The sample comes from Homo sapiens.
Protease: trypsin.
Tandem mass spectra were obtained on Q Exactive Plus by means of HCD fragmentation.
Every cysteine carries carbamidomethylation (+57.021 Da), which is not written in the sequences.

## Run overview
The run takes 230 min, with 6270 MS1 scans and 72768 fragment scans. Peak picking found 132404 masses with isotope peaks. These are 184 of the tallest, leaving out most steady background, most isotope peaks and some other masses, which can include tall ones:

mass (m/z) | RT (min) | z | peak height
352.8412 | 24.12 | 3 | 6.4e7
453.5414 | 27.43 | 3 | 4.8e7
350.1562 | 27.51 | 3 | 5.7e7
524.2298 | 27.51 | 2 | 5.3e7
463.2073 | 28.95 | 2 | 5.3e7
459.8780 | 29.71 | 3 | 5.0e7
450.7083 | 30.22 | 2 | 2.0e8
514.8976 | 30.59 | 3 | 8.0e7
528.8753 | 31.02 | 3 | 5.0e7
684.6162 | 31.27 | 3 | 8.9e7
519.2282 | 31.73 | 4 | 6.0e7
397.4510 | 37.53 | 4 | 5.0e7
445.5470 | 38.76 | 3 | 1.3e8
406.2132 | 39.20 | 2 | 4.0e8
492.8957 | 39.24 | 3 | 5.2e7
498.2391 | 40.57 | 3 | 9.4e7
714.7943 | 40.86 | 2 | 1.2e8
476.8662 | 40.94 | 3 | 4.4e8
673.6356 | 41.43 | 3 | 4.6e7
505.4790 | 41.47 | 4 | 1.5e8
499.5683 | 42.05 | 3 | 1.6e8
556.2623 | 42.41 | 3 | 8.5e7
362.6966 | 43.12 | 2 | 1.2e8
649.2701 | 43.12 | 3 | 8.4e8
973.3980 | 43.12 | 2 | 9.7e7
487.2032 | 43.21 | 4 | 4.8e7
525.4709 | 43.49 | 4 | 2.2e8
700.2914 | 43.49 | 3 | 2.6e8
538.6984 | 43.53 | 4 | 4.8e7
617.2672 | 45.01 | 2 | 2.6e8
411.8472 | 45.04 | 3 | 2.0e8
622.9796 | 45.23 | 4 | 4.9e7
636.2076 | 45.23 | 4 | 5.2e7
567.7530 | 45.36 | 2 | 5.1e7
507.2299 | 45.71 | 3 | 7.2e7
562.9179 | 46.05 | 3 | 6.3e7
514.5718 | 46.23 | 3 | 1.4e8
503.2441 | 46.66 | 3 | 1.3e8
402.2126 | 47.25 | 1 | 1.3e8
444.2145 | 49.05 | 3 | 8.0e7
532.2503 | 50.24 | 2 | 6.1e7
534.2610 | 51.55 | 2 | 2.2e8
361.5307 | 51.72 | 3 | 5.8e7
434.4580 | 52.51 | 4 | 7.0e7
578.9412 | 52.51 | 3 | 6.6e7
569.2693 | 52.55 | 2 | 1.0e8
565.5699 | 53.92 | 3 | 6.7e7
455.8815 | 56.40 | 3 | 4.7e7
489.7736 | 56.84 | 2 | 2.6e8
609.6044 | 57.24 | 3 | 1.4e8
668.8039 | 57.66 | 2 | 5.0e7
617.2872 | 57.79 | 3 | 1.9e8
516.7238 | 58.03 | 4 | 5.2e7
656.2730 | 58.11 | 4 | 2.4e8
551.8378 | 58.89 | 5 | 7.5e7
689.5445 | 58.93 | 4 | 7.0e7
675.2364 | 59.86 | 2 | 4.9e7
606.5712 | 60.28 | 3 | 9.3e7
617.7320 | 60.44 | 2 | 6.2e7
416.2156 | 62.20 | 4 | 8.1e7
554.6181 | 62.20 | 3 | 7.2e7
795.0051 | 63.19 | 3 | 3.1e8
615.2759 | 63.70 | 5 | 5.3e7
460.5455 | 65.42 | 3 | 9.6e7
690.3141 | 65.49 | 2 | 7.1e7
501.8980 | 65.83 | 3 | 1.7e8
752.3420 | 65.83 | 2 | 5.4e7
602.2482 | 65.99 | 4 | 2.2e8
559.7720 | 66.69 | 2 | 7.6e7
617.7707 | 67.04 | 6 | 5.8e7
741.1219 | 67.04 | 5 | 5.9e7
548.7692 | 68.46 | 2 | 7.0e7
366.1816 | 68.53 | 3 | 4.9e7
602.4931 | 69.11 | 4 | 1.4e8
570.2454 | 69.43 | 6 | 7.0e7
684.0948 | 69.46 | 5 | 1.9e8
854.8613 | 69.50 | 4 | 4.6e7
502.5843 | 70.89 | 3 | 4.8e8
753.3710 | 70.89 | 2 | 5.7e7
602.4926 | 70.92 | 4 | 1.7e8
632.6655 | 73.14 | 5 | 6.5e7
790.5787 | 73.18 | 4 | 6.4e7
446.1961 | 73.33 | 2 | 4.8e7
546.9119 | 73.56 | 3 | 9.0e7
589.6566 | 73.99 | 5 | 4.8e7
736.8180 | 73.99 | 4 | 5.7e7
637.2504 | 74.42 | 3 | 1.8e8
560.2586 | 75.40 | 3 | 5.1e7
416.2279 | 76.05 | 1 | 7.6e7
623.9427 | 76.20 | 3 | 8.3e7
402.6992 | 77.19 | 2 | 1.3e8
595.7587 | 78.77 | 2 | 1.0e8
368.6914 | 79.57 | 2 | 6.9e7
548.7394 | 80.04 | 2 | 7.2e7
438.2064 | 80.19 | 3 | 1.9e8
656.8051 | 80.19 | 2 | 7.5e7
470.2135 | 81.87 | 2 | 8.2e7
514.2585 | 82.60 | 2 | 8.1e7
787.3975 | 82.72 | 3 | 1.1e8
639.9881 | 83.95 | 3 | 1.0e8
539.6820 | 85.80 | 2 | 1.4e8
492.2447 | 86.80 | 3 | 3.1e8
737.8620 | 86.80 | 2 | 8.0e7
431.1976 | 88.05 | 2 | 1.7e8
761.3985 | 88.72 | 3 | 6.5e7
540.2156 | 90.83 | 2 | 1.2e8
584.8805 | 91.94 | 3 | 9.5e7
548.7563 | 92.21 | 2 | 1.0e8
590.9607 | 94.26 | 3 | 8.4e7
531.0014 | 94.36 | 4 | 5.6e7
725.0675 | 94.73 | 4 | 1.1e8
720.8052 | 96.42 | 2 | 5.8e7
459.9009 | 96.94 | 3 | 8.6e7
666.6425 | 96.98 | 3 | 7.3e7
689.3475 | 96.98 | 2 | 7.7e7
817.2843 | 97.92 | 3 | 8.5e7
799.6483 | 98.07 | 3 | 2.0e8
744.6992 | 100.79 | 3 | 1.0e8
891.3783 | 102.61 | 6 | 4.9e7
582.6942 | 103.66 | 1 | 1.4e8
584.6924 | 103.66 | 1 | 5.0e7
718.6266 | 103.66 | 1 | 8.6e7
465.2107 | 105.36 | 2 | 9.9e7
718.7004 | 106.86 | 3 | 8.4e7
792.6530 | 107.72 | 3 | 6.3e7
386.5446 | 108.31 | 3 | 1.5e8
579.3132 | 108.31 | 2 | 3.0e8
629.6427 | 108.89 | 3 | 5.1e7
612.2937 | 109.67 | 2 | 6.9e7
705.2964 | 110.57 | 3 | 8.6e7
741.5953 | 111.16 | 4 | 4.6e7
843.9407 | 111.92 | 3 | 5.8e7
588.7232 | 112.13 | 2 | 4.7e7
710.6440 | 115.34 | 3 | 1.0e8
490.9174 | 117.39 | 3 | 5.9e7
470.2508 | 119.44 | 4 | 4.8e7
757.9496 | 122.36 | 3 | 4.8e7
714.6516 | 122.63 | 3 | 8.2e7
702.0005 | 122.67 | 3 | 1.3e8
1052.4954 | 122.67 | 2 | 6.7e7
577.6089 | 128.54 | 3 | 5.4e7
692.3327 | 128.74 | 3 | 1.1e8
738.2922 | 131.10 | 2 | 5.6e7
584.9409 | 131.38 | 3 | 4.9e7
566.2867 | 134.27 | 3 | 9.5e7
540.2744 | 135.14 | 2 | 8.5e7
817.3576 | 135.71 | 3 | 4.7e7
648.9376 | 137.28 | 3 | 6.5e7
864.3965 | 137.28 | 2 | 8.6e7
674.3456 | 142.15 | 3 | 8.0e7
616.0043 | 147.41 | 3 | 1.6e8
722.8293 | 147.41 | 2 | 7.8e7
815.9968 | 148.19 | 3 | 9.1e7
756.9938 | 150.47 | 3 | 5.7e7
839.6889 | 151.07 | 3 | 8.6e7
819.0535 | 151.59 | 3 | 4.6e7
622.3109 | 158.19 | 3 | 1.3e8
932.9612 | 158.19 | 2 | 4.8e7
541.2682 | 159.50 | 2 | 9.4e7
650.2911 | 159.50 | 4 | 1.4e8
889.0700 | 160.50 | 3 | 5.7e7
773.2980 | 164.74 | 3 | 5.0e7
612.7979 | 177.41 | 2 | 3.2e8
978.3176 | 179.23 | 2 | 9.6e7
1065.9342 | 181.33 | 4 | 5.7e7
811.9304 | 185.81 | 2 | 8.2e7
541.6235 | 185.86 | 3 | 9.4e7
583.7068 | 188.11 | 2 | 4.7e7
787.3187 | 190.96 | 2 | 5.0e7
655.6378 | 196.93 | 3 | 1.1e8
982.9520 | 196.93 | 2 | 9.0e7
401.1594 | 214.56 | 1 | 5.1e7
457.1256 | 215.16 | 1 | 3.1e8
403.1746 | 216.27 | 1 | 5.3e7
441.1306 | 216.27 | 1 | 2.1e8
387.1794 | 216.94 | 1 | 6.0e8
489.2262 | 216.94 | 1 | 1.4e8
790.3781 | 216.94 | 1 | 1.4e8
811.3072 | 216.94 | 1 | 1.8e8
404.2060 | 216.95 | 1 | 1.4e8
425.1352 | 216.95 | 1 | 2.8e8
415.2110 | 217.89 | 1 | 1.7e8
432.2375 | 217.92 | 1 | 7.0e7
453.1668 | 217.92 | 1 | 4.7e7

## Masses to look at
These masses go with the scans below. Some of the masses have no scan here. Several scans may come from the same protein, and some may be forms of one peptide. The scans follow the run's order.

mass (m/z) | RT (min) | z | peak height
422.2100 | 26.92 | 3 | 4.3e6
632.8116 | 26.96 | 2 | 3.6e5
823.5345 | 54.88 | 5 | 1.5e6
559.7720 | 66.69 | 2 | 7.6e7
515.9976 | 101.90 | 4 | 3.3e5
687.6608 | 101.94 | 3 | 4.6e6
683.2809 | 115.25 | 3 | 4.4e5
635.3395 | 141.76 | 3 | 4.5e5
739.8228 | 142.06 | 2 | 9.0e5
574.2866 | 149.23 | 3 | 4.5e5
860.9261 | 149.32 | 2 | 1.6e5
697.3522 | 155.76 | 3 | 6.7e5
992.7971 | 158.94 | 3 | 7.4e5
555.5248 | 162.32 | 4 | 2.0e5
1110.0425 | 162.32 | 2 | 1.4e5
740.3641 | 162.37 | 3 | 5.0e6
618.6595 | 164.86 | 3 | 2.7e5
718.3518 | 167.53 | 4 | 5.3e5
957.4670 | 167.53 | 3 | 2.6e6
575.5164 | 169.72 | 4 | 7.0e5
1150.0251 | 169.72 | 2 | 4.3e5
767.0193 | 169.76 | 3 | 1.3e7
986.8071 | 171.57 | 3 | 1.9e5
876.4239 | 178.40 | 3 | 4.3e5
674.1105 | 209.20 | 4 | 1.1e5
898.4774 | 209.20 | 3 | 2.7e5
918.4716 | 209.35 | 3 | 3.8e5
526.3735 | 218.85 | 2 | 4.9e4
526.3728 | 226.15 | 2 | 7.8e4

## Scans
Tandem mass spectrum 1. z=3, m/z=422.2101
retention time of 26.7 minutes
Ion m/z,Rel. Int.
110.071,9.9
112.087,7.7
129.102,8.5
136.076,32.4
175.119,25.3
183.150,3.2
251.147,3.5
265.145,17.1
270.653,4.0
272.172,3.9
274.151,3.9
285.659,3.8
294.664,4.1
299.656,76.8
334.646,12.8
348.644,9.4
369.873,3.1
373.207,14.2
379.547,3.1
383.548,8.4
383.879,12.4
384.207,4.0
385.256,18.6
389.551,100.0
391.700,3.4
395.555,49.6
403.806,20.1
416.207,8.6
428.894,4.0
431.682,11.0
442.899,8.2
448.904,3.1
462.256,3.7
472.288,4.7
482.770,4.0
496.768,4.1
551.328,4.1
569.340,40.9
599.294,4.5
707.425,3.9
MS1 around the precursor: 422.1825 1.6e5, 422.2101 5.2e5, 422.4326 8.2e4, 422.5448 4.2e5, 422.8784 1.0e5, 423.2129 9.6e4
Likeliest peptide: SRERS[Phospho]PSPLR
Reliability: 99%
What each peak is:
- y1, 175.119
- y3, 385.256
- y4, 472.288
- y5, 569.340
- b4^2, 265.145
- b5^2, 348.644
- y5-H2O, 551.328
- y8-H3PO4^2, 462.256
- b5-H3PO4^2, 299.656
- b7-H3PO4^2, 391.700
- b7-H2O^2, 431.682
- b9-H3PO4^2, 496.768
- parent-H3PO4^3, 389.551
- parent-H2O^3, 416.207
- imm(R-NH3), 112.087

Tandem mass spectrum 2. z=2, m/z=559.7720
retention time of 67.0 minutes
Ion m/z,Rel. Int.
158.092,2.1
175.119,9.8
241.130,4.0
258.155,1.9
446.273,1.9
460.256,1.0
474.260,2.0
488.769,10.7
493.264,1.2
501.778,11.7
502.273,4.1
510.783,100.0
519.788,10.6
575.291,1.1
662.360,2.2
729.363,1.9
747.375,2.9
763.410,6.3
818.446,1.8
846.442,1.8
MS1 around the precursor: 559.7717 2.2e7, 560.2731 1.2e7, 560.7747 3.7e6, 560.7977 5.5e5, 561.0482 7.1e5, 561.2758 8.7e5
Likeliest peptide: TRTFS[Phospho]ATVR
Reliability: 80%
Alternatives: TRT[Phospho]FSATVR (confidence 20%)
These differ only in where the modification sits.
What each peak is (first sequence):
- y1, 175.119
- y4, 446.273
- b2, 258.155
- y1-NH3, 158.092
- y6-H3PO4, 662.360
- y7-H3PO4, 763.410
- y8-H3PO4^2, 460.256
- b2-NH3, 241.130
- b5-H3PO4, 575.291
- b7-H3PO4, 747.375
- b8-H3PO4, 846.442
- parent-H3PO4^2, 510.783

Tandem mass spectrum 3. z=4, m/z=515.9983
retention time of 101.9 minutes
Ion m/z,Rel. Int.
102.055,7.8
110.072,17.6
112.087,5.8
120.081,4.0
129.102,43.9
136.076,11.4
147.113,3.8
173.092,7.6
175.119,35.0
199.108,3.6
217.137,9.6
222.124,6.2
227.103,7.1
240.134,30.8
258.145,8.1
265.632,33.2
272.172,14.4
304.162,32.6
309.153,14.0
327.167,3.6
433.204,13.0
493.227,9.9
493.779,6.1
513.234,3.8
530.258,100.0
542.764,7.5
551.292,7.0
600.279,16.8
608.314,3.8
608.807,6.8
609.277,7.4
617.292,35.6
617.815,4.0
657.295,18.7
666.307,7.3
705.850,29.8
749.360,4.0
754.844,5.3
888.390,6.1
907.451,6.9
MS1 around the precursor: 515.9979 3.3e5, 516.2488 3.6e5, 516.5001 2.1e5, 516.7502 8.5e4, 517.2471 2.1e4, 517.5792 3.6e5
Likeliest peptide: EKS[Phospho]PVREPVDNLSPEER
Reliability: 99%
What each peak is:
- y1, 175.119
- y2, 304.162
- y3, 433.204
- y4, 530.258
- y4^2, 265.632
- y5, 617.292
- y5^2, 309.153
- b2, 258.145
- b10^2, 609.277
- b11^2, 666.307
- y4-NH3, 513.234
- b2-H2O, 240.134
- b3-H3PO4, 327.167
- b7-H2O, 888.390
- b8-H2O^2, 493.227
- b9-H2O^2, 542.764
- b10-H2O^2, 600.279
- b11-H2O^2, 657.295
- a1, 102.055
- int. EP-CO, 199.108
- int. EP, 227.103
- imm(R-NH3), 112.087

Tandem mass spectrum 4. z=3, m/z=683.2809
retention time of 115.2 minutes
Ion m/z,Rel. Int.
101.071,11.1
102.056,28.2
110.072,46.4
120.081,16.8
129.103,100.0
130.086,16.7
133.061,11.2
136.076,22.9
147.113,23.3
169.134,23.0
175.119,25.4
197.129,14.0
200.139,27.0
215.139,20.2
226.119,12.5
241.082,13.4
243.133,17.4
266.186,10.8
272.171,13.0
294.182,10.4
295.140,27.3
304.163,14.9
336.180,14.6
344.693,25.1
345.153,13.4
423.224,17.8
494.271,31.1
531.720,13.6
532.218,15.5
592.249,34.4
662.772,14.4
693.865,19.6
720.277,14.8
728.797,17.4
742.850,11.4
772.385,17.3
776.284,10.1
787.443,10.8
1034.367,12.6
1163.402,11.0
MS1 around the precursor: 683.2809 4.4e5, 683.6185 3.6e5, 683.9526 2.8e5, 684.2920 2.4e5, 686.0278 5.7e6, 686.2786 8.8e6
Likeliest peptide: SLETDEEDS[Phospho]PSEGNSSRK via the M+1 peak
Reliability: 15%
Alternatives: S[Phospho]LETDEEDSPSEGNSSRK via the M+1 peak (confidence 10%); SLETDEEDSPSEGNS[Phospho]SRK via the M+1 peak (confidence 10%)
These differ only in where the modification sits.
What each peak is (first sequence):
- y1, 147.113
- y1-H2O, 129.103
- y1-NH3, 130.086
- imm(E), 102.056

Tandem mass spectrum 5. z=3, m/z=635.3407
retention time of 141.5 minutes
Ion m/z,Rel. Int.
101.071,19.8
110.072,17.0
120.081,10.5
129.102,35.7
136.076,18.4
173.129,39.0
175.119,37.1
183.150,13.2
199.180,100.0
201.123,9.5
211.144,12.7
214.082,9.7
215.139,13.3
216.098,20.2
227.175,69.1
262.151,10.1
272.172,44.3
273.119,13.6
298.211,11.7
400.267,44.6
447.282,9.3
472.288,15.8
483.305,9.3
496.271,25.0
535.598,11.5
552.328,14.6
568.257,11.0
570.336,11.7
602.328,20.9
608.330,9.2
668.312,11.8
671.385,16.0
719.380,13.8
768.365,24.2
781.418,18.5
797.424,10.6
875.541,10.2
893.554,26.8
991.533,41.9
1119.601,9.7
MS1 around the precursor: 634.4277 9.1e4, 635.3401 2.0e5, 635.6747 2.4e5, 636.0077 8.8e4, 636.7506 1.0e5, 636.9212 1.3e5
Likeliest peptide: LLASQGSQGAPLLST[Phospho]PKR
Reliability: 80%
Alternatives: LLASQGSQGAPLLS[Phospho]TPKR (confidence 10%)
These differ only in where the modification sits.
What each peak is (first sequence):
- y1, 175.119
- y3, 400.267
- y5, 668.312
- y8, 991.533
- y8^2, 496.271
- y10, 1119.601
- b2, 227.175
- b3, 298.211
- y4-H3PO4, 483.305
- y5-H3PO4, 570.336
- y8-H3PO4, 893.554
- y8-H3PO4^2, 447.282
- a2, 199.180
- int. LS-CO, 173.129
- int. PL-CO, 183.150
- int. LS, 201.123
- int. PL, 211.144
- int. SQ, 216.098
- int. SQG, 273.119
- imm(Q), 101.071

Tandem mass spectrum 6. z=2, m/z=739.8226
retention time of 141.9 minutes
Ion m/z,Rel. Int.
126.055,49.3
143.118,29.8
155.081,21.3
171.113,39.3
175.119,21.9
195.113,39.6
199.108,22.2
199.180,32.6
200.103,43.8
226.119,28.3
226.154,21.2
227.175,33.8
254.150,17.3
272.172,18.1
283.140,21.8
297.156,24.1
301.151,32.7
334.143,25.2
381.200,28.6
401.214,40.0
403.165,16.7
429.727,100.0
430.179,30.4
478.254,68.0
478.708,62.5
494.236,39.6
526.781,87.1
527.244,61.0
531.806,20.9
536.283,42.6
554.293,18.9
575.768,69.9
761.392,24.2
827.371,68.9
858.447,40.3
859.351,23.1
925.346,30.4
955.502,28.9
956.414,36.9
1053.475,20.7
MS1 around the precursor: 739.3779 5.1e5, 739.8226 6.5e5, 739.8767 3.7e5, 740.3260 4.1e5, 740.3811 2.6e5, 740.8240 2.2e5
Likeliest peptide: QATPGVPAQQS[Phospho]PSM
Reliability: 90%
What each peak is:
- y3, 334.143
- y8, 925.346
- b2, 200.103
- b3, 301.151
- b6, 554.293
- y4-H3PO4, 403.165
- y8-H3PO4, 827.371
- b3-H2O, 283.140
- b6-H2O, 536.283
- int. PGV, 254.150
- int. PAQ, 297.156

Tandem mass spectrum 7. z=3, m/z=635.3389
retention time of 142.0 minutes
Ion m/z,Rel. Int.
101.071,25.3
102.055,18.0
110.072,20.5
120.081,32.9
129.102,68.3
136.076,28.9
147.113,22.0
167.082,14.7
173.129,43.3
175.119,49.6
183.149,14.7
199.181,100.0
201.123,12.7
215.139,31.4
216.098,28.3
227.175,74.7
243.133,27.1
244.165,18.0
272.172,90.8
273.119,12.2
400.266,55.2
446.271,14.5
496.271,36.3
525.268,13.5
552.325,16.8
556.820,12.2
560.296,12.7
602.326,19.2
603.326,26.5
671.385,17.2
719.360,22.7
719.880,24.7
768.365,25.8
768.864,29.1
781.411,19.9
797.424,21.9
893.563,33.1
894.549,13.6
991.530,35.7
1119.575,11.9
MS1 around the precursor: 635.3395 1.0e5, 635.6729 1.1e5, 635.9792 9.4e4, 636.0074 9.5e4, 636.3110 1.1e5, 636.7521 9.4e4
Likeliest peptide: LLASQGSQGAPLLST[Phospho]PKR
Reliability: 50%
Alternatives: LLASQGSQGAPLLS[Phospho]TPKR (confidence 40%)
These differ only in where the modification sits.
What each peak is (first sequence):
- y1, 175.119
- y3, 400.266
- y8, 991.530
- y8^2, 496.271
- y10^2, 560.296
- b2, 227.175
- y8-H3PO4, 893.563
- a2, 199.181
- int. SQG, 273.119
- imm(Q), 101.071

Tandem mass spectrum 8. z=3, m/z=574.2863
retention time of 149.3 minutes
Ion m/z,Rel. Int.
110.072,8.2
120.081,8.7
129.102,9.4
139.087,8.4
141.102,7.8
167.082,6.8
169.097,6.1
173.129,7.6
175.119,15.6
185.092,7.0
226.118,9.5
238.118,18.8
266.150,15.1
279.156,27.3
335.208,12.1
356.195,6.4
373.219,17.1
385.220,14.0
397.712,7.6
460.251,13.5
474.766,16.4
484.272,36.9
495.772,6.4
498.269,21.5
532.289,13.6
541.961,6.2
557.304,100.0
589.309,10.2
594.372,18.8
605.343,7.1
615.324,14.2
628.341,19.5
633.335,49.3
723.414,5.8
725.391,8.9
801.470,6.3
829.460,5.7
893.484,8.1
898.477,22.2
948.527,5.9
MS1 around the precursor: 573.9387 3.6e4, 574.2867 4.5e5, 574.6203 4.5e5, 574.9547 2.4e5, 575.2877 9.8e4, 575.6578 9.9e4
Likeliest peptide: RIDFTPVS[Phospho]PAPSPTR
Reliability: 99%
What each peak is:
- y1, 175.119
- y3, 373.219
- y4, 460.251
- y5, 557.304
- y5^2, 279.156
- y6, 628.341
- y7, 725.391
- b3, 385.220
- b4, 532.289
- b5, 633.335
- b7, 829.460
- y3-NH3, 356.195
- y8-H3PO4^2, 397.712
- y9-H3PO4, 893.484
- y10-H3PO4^2, 495.772
- b5-H2O, 615.324
- b8-H3PO4, 898.477
- b9-H3PO4^2, 498.269
- a5, 605.343
- int. PA-CO, 141.102
- int. PS-H2O, 167.082
- int. PA, 169.097
- int. PS, 185.092
- int. PAP, 266.150
- imm(F), 120.081

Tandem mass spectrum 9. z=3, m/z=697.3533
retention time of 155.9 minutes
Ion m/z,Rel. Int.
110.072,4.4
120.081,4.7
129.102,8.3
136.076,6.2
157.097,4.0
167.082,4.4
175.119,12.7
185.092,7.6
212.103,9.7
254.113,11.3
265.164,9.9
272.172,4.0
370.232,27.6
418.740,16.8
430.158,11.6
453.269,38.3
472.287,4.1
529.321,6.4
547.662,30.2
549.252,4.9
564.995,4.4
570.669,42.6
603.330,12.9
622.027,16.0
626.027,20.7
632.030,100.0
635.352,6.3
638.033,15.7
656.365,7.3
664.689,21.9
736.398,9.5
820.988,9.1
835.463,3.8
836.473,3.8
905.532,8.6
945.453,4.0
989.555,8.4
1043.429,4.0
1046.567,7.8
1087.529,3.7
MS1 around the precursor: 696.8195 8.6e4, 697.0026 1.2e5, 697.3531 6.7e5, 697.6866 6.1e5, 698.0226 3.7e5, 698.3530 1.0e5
Likeliest peptide: SPS[Phospho]PLRGNVVPS[Phospho]PLPTRR
Reliability: 65%
Alternatives: S[Phospho]PSPLRGNVVPS[Phospho]PLPTRR (confidence 20%)
These differ only in where the modification sits.
What each peak is (first sequence):
- y1, 175.119
- y4, 529.321
- y4^2, 265.164
- y6^2, 370.232
- b2, 185.092
- b10, 1087.529
- y8-H3PO4, 905.532
- y8-H3PO4^2, 453.269
- y15-H3PO4^2, 820.988
- b2-H2O, 167.082
- b3-H3PO4, 254.113
- b10-H3PO4, 989.555
- a2, 157.097
- parent-H3PO4^3, 664.689

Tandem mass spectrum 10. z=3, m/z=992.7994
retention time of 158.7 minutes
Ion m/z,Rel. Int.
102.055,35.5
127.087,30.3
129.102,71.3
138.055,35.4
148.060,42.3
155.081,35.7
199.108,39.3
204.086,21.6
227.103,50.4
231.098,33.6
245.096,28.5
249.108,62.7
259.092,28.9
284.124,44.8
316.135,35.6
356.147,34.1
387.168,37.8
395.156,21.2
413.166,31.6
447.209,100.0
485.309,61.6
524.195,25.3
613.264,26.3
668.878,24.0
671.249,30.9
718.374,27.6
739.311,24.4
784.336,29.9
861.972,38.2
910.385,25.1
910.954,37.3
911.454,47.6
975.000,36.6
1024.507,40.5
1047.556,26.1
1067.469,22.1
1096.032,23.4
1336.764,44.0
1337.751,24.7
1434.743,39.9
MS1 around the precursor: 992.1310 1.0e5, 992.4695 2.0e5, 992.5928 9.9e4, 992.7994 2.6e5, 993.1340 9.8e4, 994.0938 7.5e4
Likeliest peptide: GPEEEEIGSPEPM[Oxidation]AAPASASQKLS[Phospho]PLQK via the M+2 peak
Reliability: 65%
Alternatives: GPEEEEIGSPEPM[Oxidation]AAPASAS[Phospho]QKLSPLQK via the M+2 peak (confidence 15%); GPEEEEIGSPEPM[Oxidation]AAPAS[Phospho]ASQKLSPLQK via the M+2 peak (confidence 10%)
These differ only in where the modification sits.
What each peak is (first sequence):
- y4, 485.309
- y13, 1434.743
- y17^2, 910.954
- y21^2, 1096.032
- b2, 155.081
- b3, 284.124
- b4, 413.166
- b6, 671.249
- b7, 784.336
- y1-H2O, 129.102
- y13-H3PO4, 1336.764
- y13-H3PO4^2, 668.878
- y17-H3PO4^2, 861.972
- b4-H2O, 395.156
- b5-H2O, 524.195
- b9-H2O, 910.385
- a2, 127.087
- int. PM[Oxidation]A, 316.135
- int. PEE, 356.147
- int. PM[Oxidation]AA, 387.168
- int. PEPM[Oxidation]AA, 613.264
- imm(E), 102.055
- y17^2 13C, 911.454

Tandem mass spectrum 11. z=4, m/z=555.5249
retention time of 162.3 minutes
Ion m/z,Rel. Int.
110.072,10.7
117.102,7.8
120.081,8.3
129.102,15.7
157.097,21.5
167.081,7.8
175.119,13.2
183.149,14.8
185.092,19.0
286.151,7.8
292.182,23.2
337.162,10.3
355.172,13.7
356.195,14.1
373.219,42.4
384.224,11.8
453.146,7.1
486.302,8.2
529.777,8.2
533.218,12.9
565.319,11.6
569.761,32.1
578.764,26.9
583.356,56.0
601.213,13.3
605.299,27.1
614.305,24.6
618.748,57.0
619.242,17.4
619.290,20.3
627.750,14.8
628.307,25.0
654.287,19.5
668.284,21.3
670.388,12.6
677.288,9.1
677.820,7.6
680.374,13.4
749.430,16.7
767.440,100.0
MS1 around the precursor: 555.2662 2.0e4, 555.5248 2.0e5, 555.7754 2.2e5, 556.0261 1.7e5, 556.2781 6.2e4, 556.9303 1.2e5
Likeliest peptide: ERS[Phospho]PS[Phospho]PLRGNVVPSPLPTR
Reliability: 99%
What each peak is:
- y1, 175.119
- y3, 373.219
- y4, 486.302
- y5, 583.356
- y5^2, 292.182
- y6, 670.388
- y7, 767.440
- y7^2, 384.224
- b2, 286.151
- b3, 453.146
- b10^2, 627.750
- b11^2, 677.288
- y3-NH3, 356.195
- y7-H2O, 749.430
- b3-H3PO4, 355.172
- b8-H2O^2, 533.218
- b10-H3PO4^2, 578.764
- b10-H2O^2, 618.748
- b10-NH3^2, 619.242
- b11-H2O^2, 668.284
- int. PS-CO, 157.097
- int. PS-H2O, 167.081
- int. PS, 185.092

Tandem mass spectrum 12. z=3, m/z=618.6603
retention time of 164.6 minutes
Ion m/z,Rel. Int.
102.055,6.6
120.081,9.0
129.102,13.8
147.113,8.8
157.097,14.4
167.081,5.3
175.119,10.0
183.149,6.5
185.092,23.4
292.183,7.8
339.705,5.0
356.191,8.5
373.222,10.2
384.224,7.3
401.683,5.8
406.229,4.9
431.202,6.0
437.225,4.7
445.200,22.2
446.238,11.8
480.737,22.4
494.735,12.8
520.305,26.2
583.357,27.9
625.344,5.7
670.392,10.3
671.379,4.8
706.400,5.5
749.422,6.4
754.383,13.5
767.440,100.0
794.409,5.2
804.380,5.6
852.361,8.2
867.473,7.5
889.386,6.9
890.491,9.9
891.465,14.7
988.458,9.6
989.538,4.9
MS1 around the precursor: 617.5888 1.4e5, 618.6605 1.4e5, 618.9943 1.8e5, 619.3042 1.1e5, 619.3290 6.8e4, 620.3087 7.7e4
Compared with scan 11, this peptide measures about 365.11 Da lighter. Recurring here: that scan's y1, y3, y5, y5^2, y6, y7 and y7^2. Moved by the same mass, divided by the ion's charge: scan 11's b10^2 to 445.200 (b8^2 here), b11^2 to 494.735 (b9^2 here).
Likeliest peptide: SPS[Phospho]PLRGNVVPSPLPTR
Reliability: 80%
Alternatives: S[Phospho]PSPLRGNVVPSPLPTR (confidence 20%)
These differ only in where the modification sits.
What each peak is (first sequence):
- y1, 175.119
- y3, 373.222
- y5, 583.357
- y5^2, 292.183
- y6, 670.392
- y7, 767.440
- y7^2, 384.224
- b2, 185.092
- b8, 889.386
- b8^2, 445.200
- b9, 988.458
- b9^2, 494.735
- y3-NH3, 356.191
- y7-H2O, 749.422
- b2-H2O, 167.081
- b9-H3PO4, 890.491
- a2, 157.097

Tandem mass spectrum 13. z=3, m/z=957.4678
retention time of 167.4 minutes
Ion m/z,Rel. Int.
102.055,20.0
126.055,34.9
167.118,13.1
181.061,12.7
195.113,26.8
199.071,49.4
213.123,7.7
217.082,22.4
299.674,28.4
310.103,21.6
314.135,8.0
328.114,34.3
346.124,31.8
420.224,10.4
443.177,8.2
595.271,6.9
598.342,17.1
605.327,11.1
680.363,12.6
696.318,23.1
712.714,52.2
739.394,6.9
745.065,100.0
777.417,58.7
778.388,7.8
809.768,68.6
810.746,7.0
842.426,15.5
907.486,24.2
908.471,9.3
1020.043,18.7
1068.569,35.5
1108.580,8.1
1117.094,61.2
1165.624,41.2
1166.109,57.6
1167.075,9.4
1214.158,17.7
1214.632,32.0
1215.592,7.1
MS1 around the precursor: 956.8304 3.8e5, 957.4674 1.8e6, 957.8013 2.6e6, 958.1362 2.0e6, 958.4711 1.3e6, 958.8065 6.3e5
Likeliest peptide: [Acetyl]-SSEPPPPPQPPTHQASVGLLDTPRS[Phospho]R
Reliability: 55%
Alternatives: [Acetyl]-SSEPPPPPQPPTHQASVGLLDT[Phospho]PRSR (confidence 35%)
These differ only in where the modification sits.
What each peak is (first sequence):
- y4, 595.271
- y5, 696.318
- y23^3, 842.426
- b2, 217.082
- b3, 346.124
- b4, 443.177
- y5-H3PO4, 598.342
- y5-H3PO4^2, 299.674
- y17-H3PO4^2, 907.486
- y19-H3PO4^2, 1020.043
- y20-H3PO4^2, 1068.569
- y21-H3PO4^2, 1117.094
- y22-H3PO4^2, 1165.624
- y23-H3PO4^2, 1214.158
- b2-H2O, 199.071
- b3-H2O, 328.114
- a1, 102.055
- int. PP-CO, 167.118
- int. PP, 195.113
- int. SEP, 314.135
- int. PPPQ, 420.224

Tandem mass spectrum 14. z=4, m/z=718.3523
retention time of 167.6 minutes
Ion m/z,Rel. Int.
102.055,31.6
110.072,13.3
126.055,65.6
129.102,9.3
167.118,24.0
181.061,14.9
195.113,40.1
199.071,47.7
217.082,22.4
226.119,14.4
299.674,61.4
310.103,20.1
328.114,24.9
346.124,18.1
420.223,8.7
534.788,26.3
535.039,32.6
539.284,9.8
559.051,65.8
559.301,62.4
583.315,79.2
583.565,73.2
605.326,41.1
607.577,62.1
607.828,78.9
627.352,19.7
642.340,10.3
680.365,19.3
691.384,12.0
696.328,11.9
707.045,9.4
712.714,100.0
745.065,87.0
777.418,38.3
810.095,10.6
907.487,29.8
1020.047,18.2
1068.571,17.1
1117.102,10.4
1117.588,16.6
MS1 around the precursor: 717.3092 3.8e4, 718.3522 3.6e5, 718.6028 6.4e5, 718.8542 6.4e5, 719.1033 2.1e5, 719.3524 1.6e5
Likeliest peptide: [Acetyl]-SSEPPPPPQPPTHQASVGLLDT[Phospho]PRSR
Reliability: 35%
Alternatives: [Acetyl]-SSEPPPPPQPPTHQAS[Phospho]VGLLDTPRSR (confidence 30%); [Acetyl]-SSEPPPPPQPPTHQASVGLLDTPRS[Phospho]R (confidence 25%)
These differ only in where the modification sits.
What each peak is (first sequence):
- y5, 696.328
- b2, 217.082
- b3, 346.124
- y5-H3PO4^2, 299.674
- y12-H3PO4^2, 627.352
- y13-H3PO4^2, 691.384
- y17-H3PO4^2, 907.487
- y19-H3PO4^2, 1020.047
- y20-H3PO4^2, 1068.571
- y21-H3PO4^2, 1117.102
- b2-H2O, 199.071
- b3-H2O, 328.114
- a1, 102.055
- int. PPPQ, 420.223
- imm(H), 110.072

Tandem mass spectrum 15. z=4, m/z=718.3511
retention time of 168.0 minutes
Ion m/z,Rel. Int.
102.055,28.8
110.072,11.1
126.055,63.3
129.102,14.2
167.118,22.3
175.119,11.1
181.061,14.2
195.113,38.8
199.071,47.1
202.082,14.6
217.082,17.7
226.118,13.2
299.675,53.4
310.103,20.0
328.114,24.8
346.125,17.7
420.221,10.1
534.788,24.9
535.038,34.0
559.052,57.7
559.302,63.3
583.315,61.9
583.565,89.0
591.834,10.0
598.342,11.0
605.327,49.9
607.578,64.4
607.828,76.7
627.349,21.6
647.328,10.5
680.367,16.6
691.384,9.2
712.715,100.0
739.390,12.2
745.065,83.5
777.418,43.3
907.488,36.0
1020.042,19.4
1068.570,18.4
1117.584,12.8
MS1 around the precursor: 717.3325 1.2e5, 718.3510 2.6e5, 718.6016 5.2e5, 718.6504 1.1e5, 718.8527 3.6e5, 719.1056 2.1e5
Likeliest peptide: [Acetyl]-SSEPPPPPQPPTHQASVGLLDT[Phospho]PRSR
Reliability: 45%
Alternatives: [Acetyl]-SSEPPPPPQPPTHQASVGLLDTPRS[Phospho]R (confidence 25%); [Acetyl]-SSEPPPPPQPPTHQAS[Phospho]VGLLDTPRSR (confidence 15%)
These differ only in where the modification sits.
What each peak is (first sequence):
- y1, 175.119
- b2, 217.082
- b3, 346.125
- y5-H3PO4, 598.342
- y5-H3PO4^2, 299.675
- y11-H3PO4^2, 591.834
- y12-H3PO4^2, 627.349
- y13-H3PO4^2, 691.384
- y17-H3PO4^2, 907.488
- y19-H3PO4^2, 1020.042
- y20-H3PO4^2, 1068.570
- b2-H2O, 199.071
- b3-H2O, 328.114
- a1, 102.055
- int. PPPQ, 420.221
- imm(H), 110.072

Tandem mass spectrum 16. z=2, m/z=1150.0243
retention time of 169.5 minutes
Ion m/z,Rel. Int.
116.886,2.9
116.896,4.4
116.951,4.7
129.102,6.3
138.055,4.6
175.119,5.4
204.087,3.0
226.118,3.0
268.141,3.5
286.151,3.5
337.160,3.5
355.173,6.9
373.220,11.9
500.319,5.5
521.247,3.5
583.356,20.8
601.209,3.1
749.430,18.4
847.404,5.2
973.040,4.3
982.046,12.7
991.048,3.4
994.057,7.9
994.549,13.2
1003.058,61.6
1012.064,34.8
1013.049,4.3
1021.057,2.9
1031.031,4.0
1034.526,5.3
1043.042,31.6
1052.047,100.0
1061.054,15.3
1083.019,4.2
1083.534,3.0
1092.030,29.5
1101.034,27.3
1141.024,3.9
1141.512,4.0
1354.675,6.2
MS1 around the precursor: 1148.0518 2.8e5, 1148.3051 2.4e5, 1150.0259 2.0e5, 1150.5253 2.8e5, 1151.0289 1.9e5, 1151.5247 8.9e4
Relative to scan 11, the neutral mass is about 79.96 Da heavier. Shared peaks include that scan's b2, y1, y3 and y5. Moved by the same mass: scan 11's y7 to 847.404.
Likeliest peptide: ERS[Phospho]PS[Phospho]PLRGNVVPS[Phospho]PLPTR
Reliability: 85%
What each peak is:
- y1, 175.119
- y3, 373.220
- y5, 583.356
- y7, 847.404
- b2, 286.151
- y7-H3PO4, 749.430
- b2-H2O, 268.141
- b3-H3PO4, 355.173
- parent-H3PO4^2, 1101.034
- parent-H2O^2, 1141.024
- parent-NH3^2, 1141.512

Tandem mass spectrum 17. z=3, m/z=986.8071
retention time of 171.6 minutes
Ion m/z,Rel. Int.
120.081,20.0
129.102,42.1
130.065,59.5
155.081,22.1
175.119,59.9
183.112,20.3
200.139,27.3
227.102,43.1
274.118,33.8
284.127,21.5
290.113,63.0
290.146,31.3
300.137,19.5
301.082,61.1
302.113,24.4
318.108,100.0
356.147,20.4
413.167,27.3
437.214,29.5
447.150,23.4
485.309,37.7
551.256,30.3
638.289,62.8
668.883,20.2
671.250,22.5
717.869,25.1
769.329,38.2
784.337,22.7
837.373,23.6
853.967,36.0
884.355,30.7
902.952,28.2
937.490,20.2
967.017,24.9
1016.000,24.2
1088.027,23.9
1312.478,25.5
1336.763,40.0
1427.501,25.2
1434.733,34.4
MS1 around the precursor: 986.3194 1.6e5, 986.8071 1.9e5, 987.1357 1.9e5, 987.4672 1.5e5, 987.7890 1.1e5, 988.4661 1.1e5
Likeliest peptide: GPEEEEIGSPEPMAAPASASQKLS[Phospho]PLQK
Reliability: 70%
Alternatives: GPEEEEIGSPEPMAAPASAS[Phospho]QKLSPLQK (confidence 10%); GPEEEEIGSPEPMAAPAS[Phospho]ASQKLSPLQK (confidence 5%)
These differ only in where the modification sits.
What each peak is (first sequence):
- y4, 485.309
- y13, 1434.733
- y13^2, 717.869
- y17^2, 902.952
- y19^2, 1016.000
- y21^2, 1088.027
- b2, 155.081
- b3, 284.127
- b4, 413.167
- b6, 671.250
- b7, 784.337
- y1-H2O, 129.102
- y13-H3PO4, 1336.763
- y13-H3PO4^2, 668.883
- y17-H3PO4^2, 853.967
- y19-H3PO4^2, 967.017
- int. PMA, 300.137
- int. PEE, 356.147

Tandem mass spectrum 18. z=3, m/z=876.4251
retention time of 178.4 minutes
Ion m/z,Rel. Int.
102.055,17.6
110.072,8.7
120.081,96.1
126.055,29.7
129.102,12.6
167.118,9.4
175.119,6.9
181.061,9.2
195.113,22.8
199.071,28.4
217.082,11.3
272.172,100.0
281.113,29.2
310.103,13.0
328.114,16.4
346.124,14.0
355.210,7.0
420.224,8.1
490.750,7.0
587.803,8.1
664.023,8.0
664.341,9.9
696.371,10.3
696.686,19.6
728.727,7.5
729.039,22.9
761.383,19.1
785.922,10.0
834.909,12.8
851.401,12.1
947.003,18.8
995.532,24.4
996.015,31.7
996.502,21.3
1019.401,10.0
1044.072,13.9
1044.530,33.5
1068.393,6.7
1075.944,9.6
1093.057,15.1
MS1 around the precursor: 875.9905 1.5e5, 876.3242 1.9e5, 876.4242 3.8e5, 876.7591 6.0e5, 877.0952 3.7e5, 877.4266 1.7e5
Likeliest peptide: [Acetyl]-SSEPPPPPQPPTHQASVGLLDT[Phospho]PR
Reliability: 90%
What each peak is:
- y1, 175.119
- y2, 272.172
- y7, 851.401
- y15^2, 834.909
- y21^3, 761.383
- b2, 217.082
- b3, 346.124
- y3-H3PO4, 355.210
- y15-H3PO4^2, 785.922
- y18-H3PO4^2, 947.003
- y19-H3PO4^2, 995.532
- b2-H2O, 199.071
- b3-H2O, 328.114
- a1, 102.055
- int. PP-CO, 167.118
- int. PP, 195.113
- int. PPPQ, 420.224
- imm(H), 110.072

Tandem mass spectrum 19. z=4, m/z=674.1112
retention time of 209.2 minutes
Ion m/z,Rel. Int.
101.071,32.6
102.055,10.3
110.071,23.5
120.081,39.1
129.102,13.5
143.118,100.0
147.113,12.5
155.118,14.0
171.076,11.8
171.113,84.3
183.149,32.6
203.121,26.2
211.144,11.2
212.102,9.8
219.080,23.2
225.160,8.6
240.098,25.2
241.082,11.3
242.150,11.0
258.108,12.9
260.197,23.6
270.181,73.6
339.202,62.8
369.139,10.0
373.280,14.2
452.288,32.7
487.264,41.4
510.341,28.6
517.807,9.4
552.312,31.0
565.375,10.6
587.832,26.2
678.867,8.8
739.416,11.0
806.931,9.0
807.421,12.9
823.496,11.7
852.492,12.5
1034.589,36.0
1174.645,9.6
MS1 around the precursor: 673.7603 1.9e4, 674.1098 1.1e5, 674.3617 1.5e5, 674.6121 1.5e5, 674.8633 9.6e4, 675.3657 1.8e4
Likeliest peptide: AVVMPLQLIQEQAAS[Phospho]PNAEIHILK
Reliability: 99%
What each peak is:
- y1, 147.113
- y2, 260.197
- y3, 373.280
- y4, 510.341
- y7, 823.496
- y9, 1034.589
- y9^2, 517.807
- b2, 171.113
- b3, 270.181
- b7, 739.416
- b8, 852.492
- y1-H2O, 129.102
- y10-H3PO4^2, 552.312
- y11-H3PO4, 1174.645
- y11-H3PO4^2, 587.832
- a2, 143.118
- int. PL-CO, 183.149
- int. PL, 211.144
- int. PN, 212.102
- int. QE-H2O, 240.098
- int. LQ, 242.150
- int. QE, 258.108
- int. PLQ, 339.202
- int. PLQL, 452.288
- imm(Q), 101.071
- imm(E), 102.055
- imm(H), 110.071

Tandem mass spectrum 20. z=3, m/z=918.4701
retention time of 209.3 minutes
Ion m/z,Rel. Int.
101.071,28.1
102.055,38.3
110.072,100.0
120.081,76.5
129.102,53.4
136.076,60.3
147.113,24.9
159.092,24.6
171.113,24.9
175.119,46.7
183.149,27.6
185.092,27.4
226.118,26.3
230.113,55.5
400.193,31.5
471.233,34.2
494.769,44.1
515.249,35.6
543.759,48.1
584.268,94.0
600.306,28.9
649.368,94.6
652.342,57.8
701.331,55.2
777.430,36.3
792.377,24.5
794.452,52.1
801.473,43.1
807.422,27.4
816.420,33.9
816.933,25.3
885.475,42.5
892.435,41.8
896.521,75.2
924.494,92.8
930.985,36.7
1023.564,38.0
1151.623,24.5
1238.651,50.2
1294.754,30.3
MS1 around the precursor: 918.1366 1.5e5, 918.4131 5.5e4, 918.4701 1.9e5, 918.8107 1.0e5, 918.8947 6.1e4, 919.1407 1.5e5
Likeliest peptide: RSSS[Phospho]APLIHGLSDLSQVFQPYTLR via the M+1 peak
Reliability: 45%
Alternatives: RSS[Phospho]SAPLIHGLSDLSQVFQPYTLR via the M+1 peak (confidence 30%); RS[Phospho]SSAPLIHGLSDLSQVFQPYTLR via the M+1 peak (confidence 25%)
These differ only in where the modification sits.
What each peak is (first sequence):
- y1, 175.119
- y5, 649.368
- y6, 777.430
- y7, 924.494
- y8, 1023.564
- y9, 1151.623
- y10, 1238.651
- y16^2, 930.985
- b8, 892.435
- b9^2, 515.249
- b10^2, 543.759
- b11^2, 600.306
- b13^2, 701.331
- b4-H3PO4, 400.193
- b5-H3PO4, 471.233
- b8-H3PO4, 794.452
- b10-H3PO4^2, 494.769
- b13-H3PO4^2, 652.342
- b15-H2O^2, 792.377
- parent-H3PO4^3, 885.475
- int. GL, 171.113
- int. QP, 226.118
- imm(Q), 101.071
- imm(H), 110.072
- imm(F), 120.081
- imm(Y), 136.076

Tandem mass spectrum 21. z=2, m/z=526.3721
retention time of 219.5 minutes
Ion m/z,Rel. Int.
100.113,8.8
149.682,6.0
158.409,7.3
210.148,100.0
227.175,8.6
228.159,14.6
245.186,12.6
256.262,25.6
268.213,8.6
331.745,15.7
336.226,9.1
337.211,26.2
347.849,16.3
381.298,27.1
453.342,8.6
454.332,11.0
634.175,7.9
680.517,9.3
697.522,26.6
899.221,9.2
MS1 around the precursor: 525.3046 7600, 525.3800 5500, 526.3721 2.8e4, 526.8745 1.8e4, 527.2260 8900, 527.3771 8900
Likeliest peptide: unassigned

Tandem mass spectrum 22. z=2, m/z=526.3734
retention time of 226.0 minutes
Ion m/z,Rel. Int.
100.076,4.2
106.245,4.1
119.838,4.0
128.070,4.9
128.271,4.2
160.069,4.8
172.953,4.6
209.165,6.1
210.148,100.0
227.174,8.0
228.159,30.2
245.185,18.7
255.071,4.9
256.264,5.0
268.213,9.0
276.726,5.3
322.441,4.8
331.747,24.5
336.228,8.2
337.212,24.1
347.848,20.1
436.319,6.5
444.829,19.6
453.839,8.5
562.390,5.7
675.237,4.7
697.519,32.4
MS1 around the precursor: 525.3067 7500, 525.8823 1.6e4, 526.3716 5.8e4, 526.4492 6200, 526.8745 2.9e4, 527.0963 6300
Likeliest peptide: no reliable match

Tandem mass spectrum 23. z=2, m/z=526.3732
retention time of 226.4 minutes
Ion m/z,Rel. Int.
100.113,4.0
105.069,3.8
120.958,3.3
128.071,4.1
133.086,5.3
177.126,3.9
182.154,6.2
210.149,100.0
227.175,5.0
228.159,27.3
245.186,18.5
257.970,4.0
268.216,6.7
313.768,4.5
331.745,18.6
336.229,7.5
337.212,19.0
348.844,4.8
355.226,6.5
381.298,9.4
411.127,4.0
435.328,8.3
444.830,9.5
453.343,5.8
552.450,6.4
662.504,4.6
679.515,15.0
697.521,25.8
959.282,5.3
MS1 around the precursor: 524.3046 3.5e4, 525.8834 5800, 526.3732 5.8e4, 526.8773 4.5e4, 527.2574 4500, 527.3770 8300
Likeliest peptide: unassigned

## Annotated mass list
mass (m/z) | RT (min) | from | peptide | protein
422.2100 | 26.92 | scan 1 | SRERS[Phospho]PSPLR | CARHSP1
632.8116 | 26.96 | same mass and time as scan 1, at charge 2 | SRERS[Phospho]PSPLR | CARHSP1
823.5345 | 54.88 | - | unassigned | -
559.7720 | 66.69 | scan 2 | TRTFS[Phospho]ATVR (site uncertain) | CARHSP1
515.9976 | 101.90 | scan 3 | EKS[Phospho]PVREPVDNLSPEER | RBM23
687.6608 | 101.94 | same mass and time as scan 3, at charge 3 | EKS[Phospho]PVREPVDNLSPEER | RBM23
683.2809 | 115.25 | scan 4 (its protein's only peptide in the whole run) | SLETDEEDS[Phospho]PSEGNSSRK via the M+1 peak (only a guess) | PLCE1, if the peptide is right (rests on one peptide)
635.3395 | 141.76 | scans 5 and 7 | LLASQGSQGAPLLST[Phospho]PKR (site uncertain) | KIF22
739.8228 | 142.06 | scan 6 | QATPGVPAQQS[Phospho]PSM | KDM1A
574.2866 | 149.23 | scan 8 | RIDFTPVS[Phospho]PAPSPTR | PABIR2
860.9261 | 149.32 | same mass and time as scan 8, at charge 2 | RIDFTPVS[Phospho]PAPSPTR | PABIR2
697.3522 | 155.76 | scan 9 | SPS[Phospho]PLRGNVVPS[Phospho]PLPTRR (site uncertain) | CARHSP1
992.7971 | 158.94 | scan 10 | GPEEEEIGSPEPM[Oxidation]AAPASASQKLS[Phospho]PLQK via the M+2 peak (site uncertain) | KIF22
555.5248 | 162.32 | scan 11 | ERS[Phospho]PS[Phospho]PLRGNVVPSPLPTR | CARHSP1
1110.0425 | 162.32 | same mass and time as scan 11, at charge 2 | ERS[Phospho]PS[Phospho]PLRGNVVPSPLPTR | CARHSP1
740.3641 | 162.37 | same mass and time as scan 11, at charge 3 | ERS[Phospho]PS[Phospho]PLRGNVVPSPLPTR | CARHSP1
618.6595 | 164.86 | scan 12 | SPS[Phospho]PLRGNVVPSPLPTR (site uncertain) | CARHSP1
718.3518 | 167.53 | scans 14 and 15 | [Acetyl]-SSEPPPPPQPPTHQASVGLLDT[Phospho]PRSR (site uncertain) | CARHSP1
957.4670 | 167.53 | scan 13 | [Acetyl]-SSEPPPPPQPPTHQASVGLLDTPRS[Phospho]R (site uncertain) | CARHSP1
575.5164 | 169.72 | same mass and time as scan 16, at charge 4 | ERS[Phospho]PS[Phospho]PLRGNVVPS[Phospho]PLPTR | CARHSP1
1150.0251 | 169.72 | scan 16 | ERS[Phospho]PS[Phospho]PLRGNVVPS[Phospho]PLPTR | CARHSP1
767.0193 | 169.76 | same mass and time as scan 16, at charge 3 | ERS[Phospho]PS[Phospho]PLRGNVVPS[Phospho]PLPTR | CARHSP1
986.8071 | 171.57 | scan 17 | GPEEEEIGSPEPMAAPASASQKLS[Phospho]PLQK (site uncertain) | KIF22
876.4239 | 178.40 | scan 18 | [Acetyl]-SSEPPPPPQPPTHQASVGLLDT[Phospho]PR | CARHSP1
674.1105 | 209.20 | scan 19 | AVVMPLQLIQEQAAS[Phospho]PNAEIHILK | KIF22
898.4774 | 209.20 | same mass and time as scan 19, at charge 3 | AVVMPLQLIQEQAAS[Phospho]PNAEIHILK | KIF22
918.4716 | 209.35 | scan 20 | RSSS[Phospho]APLIHGLSDLSQVFQPYTLR via the M+1 peak (site uncertain) | PABIR2
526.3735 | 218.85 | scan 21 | unassigned | -
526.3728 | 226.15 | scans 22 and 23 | unassigned | -

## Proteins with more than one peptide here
- Scans 1, 2, 9, 11, 12, 13, 14, 15, 16 and 18: 7 peptides of Calcium-regulated heat-stable protein 1 (CARHSP1, Q9Y2V2). These scans cover residues 2-56 of its 147 residues.
- Scans 5, 7, 10, 17 and 19: 3 peptides of Kinesin-like protein KIF22 (KIF22, Q14807). These scans cover residues 404-431, 449-466 and 529-552 of its 665 residues.
- Scans 8 and 20: 2 peptides of PABIR family member 2 (PABIR2, Q7Z309). These scans cover residues 22-45 and 108-122 of its 247 residues.